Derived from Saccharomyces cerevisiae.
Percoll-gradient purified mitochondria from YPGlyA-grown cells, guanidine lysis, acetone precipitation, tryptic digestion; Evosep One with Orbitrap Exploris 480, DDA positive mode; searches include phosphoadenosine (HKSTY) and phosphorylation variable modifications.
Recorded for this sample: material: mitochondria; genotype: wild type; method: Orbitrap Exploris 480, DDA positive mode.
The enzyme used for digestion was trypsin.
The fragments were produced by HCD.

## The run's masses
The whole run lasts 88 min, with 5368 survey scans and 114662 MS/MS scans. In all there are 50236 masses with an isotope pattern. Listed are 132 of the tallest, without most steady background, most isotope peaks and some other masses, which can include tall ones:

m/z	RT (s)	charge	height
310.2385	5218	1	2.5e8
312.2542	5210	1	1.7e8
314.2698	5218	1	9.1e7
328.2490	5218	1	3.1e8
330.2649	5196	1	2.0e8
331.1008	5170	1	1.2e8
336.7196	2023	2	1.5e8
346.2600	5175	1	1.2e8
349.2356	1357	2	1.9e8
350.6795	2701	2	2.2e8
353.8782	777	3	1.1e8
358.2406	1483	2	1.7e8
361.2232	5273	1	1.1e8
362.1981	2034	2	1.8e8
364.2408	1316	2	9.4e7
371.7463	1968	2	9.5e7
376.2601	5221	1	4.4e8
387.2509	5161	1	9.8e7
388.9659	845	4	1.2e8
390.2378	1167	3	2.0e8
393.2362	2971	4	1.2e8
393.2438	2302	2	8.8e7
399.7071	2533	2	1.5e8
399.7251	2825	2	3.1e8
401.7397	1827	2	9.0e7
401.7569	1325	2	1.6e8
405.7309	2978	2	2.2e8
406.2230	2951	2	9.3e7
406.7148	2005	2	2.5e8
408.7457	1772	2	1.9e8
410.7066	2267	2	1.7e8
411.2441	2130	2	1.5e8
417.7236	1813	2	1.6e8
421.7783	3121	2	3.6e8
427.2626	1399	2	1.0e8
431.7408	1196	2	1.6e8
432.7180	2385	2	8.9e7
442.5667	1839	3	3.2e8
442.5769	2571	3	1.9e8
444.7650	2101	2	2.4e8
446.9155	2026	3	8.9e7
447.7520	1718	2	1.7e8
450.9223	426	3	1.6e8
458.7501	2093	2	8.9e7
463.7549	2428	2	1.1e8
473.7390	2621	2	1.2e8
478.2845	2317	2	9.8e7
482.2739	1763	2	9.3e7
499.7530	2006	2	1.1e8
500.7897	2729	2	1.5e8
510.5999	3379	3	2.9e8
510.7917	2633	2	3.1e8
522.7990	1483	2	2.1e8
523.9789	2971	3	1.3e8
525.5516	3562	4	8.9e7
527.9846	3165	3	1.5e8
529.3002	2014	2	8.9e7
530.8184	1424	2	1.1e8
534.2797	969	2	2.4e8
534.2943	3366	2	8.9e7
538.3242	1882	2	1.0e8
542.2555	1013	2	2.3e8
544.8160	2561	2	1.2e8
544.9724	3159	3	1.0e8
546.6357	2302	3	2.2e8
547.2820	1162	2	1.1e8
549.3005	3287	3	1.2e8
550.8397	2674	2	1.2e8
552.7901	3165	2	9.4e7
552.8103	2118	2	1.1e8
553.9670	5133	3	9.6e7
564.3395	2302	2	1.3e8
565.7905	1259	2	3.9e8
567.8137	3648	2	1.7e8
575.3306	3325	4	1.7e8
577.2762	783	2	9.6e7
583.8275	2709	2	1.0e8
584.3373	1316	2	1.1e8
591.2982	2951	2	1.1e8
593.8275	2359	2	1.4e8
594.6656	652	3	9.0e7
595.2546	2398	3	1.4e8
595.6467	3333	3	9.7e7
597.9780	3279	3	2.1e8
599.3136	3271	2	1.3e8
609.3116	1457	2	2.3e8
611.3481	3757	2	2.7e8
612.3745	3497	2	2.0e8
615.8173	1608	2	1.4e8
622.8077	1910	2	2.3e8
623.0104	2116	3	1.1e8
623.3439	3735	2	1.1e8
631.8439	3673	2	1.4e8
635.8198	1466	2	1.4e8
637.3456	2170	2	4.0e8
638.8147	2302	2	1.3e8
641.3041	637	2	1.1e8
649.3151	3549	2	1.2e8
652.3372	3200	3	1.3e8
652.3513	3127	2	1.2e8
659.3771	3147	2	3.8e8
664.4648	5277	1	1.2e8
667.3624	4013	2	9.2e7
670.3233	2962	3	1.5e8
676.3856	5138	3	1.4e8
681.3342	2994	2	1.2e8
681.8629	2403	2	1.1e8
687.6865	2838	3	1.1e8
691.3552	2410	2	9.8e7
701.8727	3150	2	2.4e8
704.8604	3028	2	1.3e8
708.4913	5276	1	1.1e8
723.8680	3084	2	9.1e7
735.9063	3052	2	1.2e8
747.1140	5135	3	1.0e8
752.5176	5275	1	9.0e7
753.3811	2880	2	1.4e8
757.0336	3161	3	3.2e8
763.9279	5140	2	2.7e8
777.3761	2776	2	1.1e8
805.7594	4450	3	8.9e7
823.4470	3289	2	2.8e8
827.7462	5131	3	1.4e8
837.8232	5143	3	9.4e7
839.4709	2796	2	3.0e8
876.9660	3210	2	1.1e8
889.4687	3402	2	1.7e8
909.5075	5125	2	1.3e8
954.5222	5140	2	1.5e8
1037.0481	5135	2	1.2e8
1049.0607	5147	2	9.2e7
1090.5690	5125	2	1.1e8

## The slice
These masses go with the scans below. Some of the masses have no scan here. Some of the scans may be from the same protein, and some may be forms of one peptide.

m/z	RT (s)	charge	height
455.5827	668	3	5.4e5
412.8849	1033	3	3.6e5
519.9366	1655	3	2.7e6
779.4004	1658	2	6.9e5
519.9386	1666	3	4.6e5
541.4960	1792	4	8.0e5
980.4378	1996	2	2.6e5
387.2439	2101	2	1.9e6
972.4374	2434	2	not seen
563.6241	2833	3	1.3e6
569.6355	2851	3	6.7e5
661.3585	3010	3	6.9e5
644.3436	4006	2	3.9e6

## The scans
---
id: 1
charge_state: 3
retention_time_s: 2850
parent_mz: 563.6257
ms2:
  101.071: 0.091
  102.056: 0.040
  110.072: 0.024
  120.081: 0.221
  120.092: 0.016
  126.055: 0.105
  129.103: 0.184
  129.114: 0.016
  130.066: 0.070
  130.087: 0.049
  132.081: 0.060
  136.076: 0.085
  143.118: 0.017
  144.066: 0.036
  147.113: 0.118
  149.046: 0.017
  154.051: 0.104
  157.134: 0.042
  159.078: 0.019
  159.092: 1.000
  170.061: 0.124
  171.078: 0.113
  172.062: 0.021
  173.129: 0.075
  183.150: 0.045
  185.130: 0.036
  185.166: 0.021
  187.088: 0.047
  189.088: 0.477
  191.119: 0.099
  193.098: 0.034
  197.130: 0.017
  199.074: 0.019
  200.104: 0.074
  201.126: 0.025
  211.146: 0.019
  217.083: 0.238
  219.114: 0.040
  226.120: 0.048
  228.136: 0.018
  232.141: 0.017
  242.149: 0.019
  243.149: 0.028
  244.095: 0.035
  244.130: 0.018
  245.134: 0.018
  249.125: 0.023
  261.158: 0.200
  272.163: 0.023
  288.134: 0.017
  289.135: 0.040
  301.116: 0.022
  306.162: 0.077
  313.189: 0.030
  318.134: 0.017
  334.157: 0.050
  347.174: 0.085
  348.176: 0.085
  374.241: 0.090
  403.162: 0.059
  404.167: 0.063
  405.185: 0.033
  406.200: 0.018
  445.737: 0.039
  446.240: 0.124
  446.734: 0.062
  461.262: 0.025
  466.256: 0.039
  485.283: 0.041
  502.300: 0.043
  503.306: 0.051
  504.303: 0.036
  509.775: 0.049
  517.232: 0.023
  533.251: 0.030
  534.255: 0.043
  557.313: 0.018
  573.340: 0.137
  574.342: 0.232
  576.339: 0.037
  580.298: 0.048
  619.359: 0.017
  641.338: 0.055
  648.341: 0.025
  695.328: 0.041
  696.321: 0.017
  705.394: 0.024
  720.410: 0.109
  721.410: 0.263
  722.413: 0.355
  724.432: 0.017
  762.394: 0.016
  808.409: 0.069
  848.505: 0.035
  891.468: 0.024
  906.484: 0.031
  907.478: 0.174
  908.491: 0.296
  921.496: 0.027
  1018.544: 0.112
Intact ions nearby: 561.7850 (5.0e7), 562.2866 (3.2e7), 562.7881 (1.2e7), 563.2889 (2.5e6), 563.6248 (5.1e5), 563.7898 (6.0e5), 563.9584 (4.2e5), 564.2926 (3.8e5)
Ions assigned:
y2 +GR: 232.141
y4 +PH: 466.256
y5 +N: 580.298
y6 +D: 695.328
y7 +L: 808.409
y8 +I: 921.496
y9 +P: 1018.544
y9++: 509.775
b2 +IA: 185.130
a2: 157.134
Imm-E: 102.056
Imm-H: 110.072
Imm-R: 129.114
Imm-W: 159.092
Sequence: IANEGWPILDNPHGR (prob. 99%)
Source protein: DnaJ protein homolog XDJ1 (XDJ1, P39102)

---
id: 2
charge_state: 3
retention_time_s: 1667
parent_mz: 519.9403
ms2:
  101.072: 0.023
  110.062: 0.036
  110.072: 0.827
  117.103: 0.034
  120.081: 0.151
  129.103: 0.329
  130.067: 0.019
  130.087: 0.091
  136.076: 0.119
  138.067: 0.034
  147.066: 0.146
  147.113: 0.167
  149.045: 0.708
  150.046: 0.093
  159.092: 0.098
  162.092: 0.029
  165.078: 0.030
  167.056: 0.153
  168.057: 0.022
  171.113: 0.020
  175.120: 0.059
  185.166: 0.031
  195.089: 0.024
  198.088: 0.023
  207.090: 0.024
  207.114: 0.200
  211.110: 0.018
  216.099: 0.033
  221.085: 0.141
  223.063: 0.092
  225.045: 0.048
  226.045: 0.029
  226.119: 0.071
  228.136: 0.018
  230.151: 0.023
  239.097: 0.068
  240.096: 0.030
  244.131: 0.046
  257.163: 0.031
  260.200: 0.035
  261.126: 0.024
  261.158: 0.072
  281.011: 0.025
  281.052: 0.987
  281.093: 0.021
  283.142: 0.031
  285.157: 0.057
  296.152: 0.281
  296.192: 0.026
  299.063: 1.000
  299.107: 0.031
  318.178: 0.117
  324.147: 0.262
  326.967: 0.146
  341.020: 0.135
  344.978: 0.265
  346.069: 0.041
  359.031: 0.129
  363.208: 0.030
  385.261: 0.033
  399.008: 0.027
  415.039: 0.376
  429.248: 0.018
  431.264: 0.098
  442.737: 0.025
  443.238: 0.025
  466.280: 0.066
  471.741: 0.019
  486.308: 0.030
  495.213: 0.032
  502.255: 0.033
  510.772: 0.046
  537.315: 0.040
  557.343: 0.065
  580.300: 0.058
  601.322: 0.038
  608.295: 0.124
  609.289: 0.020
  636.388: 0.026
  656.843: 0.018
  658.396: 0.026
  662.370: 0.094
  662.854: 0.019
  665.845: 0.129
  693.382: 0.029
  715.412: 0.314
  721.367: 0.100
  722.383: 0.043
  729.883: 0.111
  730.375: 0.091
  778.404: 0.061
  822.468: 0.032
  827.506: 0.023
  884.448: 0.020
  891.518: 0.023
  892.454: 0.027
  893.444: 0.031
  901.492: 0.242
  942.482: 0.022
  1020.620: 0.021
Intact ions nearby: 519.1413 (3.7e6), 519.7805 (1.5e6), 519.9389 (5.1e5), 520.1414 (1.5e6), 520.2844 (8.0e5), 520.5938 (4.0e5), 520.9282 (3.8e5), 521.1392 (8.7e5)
Ions assigned:
y1 +R: 175.120
y3 +PI: 385.261
y4 +T: 486.308
y5 +A: 557.343
y10++: 601.322
y11++ +E: 665.845
y12++ +Q: 729.883
b2 +VQ: 228.136
y11-H2O++: 656.843
y12-NH3++: 721.367
b2-NH3: 211.110
Imm-Q: 101.072
Sequence: VQEDREMIATPIR (prob. 90%)
Source protein: Isoform 2 of Alpha-ketoglutarate dehydrogenase subunit 4, mitochondrial (YMR31, P19955-2)

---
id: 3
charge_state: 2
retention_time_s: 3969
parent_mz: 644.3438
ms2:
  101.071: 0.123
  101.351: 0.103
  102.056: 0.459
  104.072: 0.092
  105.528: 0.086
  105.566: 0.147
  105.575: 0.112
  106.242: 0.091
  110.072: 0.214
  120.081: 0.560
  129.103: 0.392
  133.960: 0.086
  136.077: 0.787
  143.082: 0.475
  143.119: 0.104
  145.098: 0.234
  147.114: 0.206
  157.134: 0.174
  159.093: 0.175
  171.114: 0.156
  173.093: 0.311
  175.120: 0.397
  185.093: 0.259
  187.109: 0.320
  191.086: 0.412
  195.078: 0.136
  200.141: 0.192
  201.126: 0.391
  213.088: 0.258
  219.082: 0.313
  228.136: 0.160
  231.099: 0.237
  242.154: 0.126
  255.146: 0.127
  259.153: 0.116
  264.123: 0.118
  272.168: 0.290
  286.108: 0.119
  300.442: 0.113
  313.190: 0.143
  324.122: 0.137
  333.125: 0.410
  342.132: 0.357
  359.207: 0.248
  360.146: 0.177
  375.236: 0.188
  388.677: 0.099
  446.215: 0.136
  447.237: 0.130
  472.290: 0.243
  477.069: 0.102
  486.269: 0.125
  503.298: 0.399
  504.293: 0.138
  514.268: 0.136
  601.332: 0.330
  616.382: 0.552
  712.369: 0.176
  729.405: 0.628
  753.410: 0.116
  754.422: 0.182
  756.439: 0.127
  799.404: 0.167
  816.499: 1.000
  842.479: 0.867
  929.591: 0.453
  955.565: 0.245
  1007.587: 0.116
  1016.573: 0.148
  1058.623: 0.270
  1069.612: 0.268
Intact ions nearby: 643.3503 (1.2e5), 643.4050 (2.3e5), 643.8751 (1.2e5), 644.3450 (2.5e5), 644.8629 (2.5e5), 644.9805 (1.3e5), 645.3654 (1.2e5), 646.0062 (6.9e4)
Ions assigned:
y1 +R: 175.120
y3 +SP: 359.207
y4 +L: 472.290
y5 +E: 601.332
y7 +LQ: 842.479
y8 +L: 955.565
y9 +N: 1069.612
b2 +SM: 219.082
b3 +N: 333.125
b4 +L: 446.215
y2-NH3: 255.146
y6-NH3: 712.369
a2: 191.086
Imm-Q: 101.071
Imm-E: 102.056
Sequence: SMNLLQELSPR (prob. 99%)
Source protein: Large ribosomal subunit protein mL40 (MRPL28, P36527)

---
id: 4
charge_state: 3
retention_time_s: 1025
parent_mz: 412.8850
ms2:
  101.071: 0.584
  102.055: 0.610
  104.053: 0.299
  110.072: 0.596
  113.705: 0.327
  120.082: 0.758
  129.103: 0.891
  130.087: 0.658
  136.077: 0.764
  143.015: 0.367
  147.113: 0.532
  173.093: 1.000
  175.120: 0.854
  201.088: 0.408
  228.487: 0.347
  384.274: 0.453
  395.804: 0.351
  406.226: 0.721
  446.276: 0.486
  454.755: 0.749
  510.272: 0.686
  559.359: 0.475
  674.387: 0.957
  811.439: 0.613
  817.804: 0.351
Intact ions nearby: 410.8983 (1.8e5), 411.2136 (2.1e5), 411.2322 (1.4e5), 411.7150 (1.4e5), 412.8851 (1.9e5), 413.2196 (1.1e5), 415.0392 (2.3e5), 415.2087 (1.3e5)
Ions assigned:
y1 +R: 175.120
y4 +SAI: 446.276
y5 +L: 559.359
y6 +D: 674.387
y7 +H: 811.439
y7++: 406.226
y8++ +P: 454.755
b2 +AE: 201.088
y9-NH3++: 510.272
a2: 173.093
Imm-Q: 101.071
Imm-E: 102.055
Imm-H: 110.072
Sequence: AEQPHDLSAIR (prob. 99%)
Source protein: UPF0651 protein YPL107W, mitochondrial (YPL107W, Q02873)

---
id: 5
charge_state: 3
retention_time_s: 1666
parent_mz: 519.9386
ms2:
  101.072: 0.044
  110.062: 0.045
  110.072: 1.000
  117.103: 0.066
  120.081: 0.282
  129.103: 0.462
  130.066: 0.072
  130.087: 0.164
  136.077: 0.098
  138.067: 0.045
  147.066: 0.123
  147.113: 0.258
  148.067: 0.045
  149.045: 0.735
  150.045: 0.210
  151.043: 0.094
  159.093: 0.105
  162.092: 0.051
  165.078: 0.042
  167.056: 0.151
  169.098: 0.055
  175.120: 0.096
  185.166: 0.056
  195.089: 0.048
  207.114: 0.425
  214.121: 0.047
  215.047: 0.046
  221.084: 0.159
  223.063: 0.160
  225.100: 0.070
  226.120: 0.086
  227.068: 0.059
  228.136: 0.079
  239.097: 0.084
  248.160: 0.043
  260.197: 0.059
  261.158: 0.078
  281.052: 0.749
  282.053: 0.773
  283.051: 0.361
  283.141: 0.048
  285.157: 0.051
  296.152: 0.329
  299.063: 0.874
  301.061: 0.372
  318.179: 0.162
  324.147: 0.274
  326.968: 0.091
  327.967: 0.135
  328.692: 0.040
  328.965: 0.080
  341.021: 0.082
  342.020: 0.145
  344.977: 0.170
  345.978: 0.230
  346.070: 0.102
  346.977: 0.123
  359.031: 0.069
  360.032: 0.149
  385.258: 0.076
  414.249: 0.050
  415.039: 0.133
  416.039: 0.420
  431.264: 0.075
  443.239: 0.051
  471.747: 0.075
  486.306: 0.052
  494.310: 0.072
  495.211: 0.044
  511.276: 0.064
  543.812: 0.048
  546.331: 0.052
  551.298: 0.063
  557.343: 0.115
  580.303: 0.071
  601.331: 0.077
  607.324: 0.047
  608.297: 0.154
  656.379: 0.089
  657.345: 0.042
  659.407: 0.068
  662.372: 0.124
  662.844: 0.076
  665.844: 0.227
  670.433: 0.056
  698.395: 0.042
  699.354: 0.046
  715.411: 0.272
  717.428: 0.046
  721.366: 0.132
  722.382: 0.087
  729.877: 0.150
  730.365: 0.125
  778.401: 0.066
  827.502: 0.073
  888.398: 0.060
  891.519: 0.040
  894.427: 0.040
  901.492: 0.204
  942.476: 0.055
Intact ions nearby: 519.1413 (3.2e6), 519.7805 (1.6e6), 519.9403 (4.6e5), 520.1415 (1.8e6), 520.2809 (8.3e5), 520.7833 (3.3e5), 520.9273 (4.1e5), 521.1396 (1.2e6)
Same precursor as scan 2 and at about the same time. The peaks in common include scan 2's b2, y1, y3, y4, y5, y10++, y11++ and y12++.
Ions assigned:
y1 +R: 175.120
y3 +PI: 385.258
y4 +T: 486.306
y5 +A: 557.343
y6 +I: 670.433
y9++ +REM: 543.812
y10++ +D: 601.331
y11++ +E: 665.844
y12++ +Q: 729.877
b2 +VQ: 228.136
b7: 888.398
y12-NH3++: 721.366
Imm-Q: 101.072
Sequence: VQEDREMIATPIR (prob. 90%)
Source protein: Isoform 2 of Alpha-ketoglutarate dehydrogenase subunit 4, mitochondrial (YMR31, P19955-2)

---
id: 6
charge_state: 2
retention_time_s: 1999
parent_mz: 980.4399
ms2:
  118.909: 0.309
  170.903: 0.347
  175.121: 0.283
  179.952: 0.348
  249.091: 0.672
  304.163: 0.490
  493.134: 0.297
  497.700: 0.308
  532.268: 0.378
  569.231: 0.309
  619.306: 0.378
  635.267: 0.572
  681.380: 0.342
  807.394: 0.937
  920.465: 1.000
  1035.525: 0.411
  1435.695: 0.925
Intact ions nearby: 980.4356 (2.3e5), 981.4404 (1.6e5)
Ions assigned:
y1 +R: 175.121
y2 +E: 304.163
y4 +VE: 532.268
y5 +S: 619.306
y7 +ST: 807.394
y8 +I: 920.465
b2 +M[+15.9949]T: 249.091
Sequence: M[+15.9949]TFEGNTQDISTSVEER (prob. 90%)
Source protein: UPF0651 protein YPL107W, mitochondrial (YPL107W, Q02873)

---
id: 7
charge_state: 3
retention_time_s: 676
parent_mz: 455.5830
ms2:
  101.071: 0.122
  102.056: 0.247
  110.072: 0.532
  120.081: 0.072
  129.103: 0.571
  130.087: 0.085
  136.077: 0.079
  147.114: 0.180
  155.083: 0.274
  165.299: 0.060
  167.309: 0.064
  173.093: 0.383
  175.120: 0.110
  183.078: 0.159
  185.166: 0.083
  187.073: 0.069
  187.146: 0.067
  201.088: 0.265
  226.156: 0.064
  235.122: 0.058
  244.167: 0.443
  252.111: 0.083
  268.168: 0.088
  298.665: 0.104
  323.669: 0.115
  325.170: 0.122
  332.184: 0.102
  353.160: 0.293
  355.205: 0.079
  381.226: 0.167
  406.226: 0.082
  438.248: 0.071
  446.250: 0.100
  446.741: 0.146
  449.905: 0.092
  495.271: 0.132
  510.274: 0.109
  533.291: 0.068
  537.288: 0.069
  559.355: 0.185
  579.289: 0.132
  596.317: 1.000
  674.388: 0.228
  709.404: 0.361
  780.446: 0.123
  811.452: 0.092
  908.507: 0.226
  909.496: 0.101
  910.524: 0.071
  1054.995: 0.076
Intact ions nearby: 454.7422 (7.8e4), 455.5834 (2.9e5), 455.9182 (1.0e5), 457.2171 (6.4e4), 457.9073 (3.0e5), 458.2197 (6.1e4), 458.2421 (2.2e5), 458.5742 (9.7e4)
Against scan 4, the neutral mass is about 128.09 Da heavier. The peaks in common include that scan's y1, y5, y6, y7 and y7++.
Ions assigned:
y1 +R: 175.120
y5: 559.355
y6 +D: 674.388
y7 +H: 811.452
y7++: 406.226
y8 +P: 908.507
y9-NH3++: 510.274
prec-NH3+++: 449.905
Imm-Q: 101.071
Imm-E: 102.056
Imm-H: 110.072
Sequence: KAEQPHDLSAIR (prob. 90%)
Source protein: UPF0651 protein YPL107W, mitochondrial (YPL107W, Q02873)

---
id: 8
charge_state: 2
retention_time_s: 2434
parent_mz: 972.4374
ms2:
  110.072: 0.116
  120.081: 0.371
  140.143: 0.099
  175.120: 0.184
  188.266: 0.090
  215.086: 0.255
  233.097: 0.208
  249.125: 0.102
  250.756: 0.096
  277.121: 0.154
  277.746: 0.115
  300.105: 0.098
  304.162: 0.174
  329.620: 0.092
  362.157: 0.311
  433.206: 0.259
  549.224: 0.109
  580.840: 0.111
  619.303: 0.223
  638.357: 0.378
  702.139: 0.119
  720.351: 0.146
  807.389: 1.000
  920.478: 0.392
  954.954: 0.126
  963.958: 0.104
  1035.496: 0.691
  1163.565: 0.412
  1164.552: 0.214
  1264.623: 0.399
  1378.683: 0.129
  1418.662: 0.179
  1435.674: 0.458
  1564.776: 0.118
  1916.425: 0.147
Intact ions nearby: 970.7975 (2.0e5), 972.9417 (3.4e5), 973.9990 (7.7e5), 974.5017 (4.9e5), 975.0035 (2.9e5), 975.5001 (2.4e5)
Compared with scan 6, the neutral mass is about 16.00 Da lighter. Shared peaks include scan 6's y1, y2, y5, y7 and y8.
Ions assigned:
y1 +R: 175.120
y2 +E: 304.162
y3 +E: 433.206
y5 +SV: 619.303
y6 +T: 720.351
y7 +S: 807.389
y8 +I: 920.478
y9 +D: 1035.496
y10 +Q: 1163.565
y11 +T: 1264.623
y13 +GN: 1435.674
b2 +MT: 233.097
y13-NH3: 1418.662
b2-H2O: 215.086
b3-H2O: 362.157
int TF: 249.125
int FE: 277.121
Imm-F: 120.081
Sequence: MTFEGNTQDISTSVEER (prob. 99%)
Source protein: UPF0651 protein YPL107W, mitochondrial (YPL107W, Q02873)

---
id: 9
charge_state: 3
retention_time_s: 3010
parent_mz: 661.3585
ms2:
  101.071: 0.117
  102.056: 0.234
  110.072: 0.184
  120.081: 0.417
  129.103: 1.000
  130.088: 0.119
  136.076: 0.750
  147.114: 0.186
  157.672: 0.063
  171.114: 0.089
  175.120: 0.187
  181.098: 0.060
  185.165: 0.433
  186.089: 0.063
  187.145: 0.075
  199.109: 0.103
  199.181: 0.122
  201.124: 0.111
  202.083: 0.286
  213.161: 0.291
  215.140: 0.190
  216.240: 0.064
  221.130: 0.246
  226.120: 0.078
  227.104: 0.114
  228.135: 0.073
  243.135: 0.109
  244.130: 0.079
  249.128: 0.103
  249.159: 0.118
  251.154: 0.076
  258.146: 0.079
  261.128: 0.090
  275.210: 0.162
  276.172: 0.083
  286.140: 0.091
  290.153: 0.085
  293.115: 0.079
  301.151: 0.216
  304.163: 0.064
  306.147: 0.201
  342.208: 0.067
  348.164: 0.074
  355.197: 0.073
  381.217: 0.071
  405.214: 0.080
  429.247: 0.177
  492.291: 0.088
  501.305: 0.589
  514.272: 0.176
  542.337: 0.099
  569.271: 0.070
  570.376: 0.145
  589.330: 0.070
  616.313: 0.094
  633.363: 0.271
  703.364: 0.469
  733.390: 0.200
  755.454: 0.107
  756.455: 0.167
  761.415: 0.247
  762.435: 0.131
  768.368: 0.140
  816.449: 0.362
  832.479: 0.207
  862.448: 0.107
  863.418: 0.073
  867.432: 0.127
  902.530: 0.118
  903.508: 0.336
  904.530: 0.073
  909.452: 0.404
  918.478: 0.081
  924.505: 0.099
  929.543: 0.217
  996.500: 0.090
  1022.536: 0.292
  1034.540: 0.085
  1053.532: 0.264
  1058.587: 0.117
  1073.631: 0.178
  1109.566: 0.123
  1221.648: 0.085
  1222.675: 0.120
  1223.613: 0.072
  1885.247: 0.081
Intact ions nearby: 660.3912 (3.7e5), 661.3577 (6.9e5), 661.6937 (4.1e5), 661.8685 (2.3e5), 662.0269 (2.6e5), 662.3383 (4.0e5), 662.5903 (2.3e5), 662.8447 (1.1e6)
Ions assigned:
y1 +K: 147.114
y2 +K: 275.210
y4 +PE: 501.305
y4++: 251.154
y6 +SD: 703.364
y7 +L: 816.449
y8 +I: 929.543
y9 +E: 1058.587
y10 +Y: 1221.648
b2 +FK: 276.172
b3 +E: 405.214
b7: 761.415
b7++: 381.217
b8 +Y: 924.505
b9 +E: 1053.532
b16++: 918.478
y1-H2O: 129.103
y1-NH3: 130.088
int TAA-H2O: 226.120
int TAA: 244.130
int AAY: 306.147
int PEK: 355.197
Imm-E: 102.056
Imm-F: 120.081
Imm-Y: 136.076
Sequence: FKEITAAYEILSDPEKK (prob. 99%)
Source protein: DnaJ protein homolog XDJ1 (XDJ1, P39102)

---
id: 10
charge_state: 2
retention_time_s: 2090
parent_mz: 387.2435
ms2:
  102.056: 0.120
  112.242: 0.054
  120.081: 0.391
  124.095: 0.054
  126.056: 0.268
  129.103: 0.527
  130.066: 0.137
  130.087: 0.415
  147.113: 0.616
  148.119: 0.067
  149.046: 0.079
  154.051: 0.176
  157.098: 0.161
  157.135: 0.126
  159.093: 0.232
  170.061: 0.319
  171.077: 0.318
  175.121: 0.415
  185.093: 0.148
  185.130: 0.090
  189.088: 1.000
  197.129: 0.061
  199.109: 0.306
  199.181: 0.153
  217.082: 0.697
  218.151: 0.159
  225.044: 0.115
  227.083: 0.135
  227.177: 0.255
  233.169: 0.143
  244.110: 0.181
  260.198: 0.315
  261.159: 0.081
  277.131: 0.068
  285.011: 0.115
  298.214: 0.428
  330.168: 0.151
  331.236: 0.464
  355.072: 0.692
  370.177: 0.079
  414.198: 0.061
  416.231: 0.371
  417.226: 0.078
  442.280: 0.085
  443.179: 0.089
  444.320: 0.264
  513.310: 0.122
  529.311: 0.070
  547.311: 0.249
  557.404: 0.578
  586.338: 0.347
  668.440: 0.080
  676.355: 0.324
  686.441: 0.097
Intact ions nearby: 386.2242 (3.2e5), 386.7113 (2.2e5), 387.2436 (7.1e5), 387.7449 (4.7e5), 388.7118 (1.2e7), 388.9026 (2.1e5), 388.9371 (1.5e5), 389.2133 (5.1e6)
Ions assigned:
y1 +K: 147.113
y2 +I: 260.198
y3 +A: 331.236
y4 +L: 444.320
y5 +L: 557.404
y6 +E: 686.441
b2 +SE: 217.082
b3 +L: 330.168
y1-H2O: 129.103
y1-NH3: 130.087
y6-H2O: 668.440
a2: 189.088
int LLA: 298.214
Imm-E: 102.056
Sequence: SELLAIK (prob. 99%)
Source protein: DnaJ protein homolog XDJ1 (XDJ1, P39102)

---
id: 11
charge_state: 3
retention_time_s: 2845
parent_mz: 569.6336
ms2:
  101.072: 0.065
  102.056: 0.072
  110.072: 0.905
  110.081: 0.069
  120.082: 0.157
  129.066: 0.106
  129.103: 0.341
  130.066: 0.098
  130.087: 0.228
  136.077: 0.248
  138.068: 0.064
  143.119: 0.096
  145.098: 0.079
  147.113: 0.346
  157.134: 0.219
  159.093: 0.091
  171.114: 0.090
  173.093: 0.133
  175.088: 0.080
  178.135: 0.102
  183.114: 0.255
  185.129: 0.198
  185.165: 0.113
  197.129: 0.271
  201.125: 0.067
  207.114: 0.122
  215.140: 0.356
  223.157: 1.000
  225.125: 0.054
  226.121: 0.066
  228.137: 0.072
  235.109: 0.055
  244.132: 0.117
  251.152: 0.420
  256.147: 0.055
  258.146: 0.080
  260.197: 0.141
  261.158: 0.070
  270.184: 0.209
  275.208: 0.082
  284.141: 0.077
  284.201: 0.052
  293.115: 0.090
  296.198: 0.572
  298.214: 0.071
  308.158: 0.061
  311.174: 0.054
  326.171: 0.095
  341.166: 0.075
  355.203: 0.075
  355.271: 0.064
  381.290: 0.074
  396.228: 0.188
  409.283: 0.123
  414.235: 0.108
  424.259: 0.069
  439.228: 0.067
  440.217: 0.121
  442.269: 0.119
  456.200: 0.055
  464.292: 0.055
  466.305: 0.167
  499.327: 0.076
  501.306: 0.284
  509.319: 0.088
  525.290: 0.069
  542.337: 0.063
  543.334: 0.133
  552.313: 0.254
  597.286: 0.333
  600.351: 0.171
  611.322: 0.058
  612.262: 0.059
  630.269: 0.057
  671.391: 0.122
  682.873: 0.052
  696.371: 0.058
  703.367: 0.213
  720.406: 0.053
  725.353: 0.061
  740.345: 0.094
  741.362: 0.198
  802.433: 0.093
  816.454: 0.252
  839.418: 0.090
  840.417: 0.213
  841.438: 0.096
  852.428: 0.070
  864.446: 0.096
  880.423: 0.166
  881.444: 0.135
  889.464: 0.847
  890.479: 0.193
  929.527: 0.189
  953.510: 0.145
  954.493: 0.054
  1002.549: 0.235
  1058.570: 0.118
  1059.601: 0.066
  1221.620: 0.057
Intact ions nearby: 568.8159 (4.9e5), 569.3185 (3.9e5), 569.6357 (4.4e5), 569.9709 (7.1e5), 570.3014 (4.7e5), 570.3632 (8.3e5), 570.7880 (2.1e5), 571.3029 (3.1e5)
Compared with scan 9, the neutral mass is about 275.17 Da lighter. Shared peaks include that scan's y1, y2, y4, y4++, y6, y7, y8 and y9.
Ions assigned:
y1 +K: 147.113
y2 +K: 275.208
y4 +PE: 501.306
y4++: 251.152
y6 +SD: 703.367
y7 +L: 816.454
y8 +I: 929.527
y9 +E: 1058.570
y10 +Y: 1221.620
y10++: 611.322
y1-H2O: 129.103
y1-NH3: 130.087
b2-H2O: 225.125
b3-H2O: 326.171
a1: 102.056
a2: 215.140
Imm-Y: 136.077
Sequence: EITAAYEILSDPEKK (prob. 99%)
Source protein: DnaJ protein homolog XDJ1 (XDJ1, P39102)

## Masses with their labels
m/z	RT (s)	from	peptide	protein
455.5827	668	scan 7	KAEQPHDLSAIR	YPL107W
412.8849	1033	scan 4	AEQPHDLSAIR	YPL107W
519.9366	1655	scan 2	VQEDREMIATPIR	YMR31
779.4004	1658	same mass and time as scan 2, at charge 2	VQEDREMIATPIR	YMR31
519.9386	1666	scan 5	VQEDREMIATPIR	YMR31
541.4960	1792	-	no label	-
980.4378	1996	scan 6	M[+15.9949]TFEGNTQDISTSVEER	YPL107W
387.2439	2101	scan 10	SELLAIK	XDJ1
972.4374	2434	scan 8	MTFEGNTQDISTSVEER	YPL107W
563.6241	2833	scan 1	IANEGWPILDNPHGR	XDJ1
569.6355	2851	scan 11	EITAAYEILSDPEKK	XDJ1
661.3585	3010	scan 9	FKEITAAYEILSDPEKK	XDJ1
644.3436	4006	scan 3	SMNLLQELSPR	MRPL28

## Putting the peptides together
- Scans 1, 9, 10 and 11: 4 peptides of DnaJ protein homolog XDJ1 (XDJ1, P39102). These scans cover residues 54-70, 350-364 and 386-392 of its 459 residues.
- Scans 4, 6, 7 and 8: 3 peptides of UPF0651 protein YPL107W, mitochondrial (YPL107W, Q02873). These scans cover residues 27-43 and 155-166 of its 248 residues.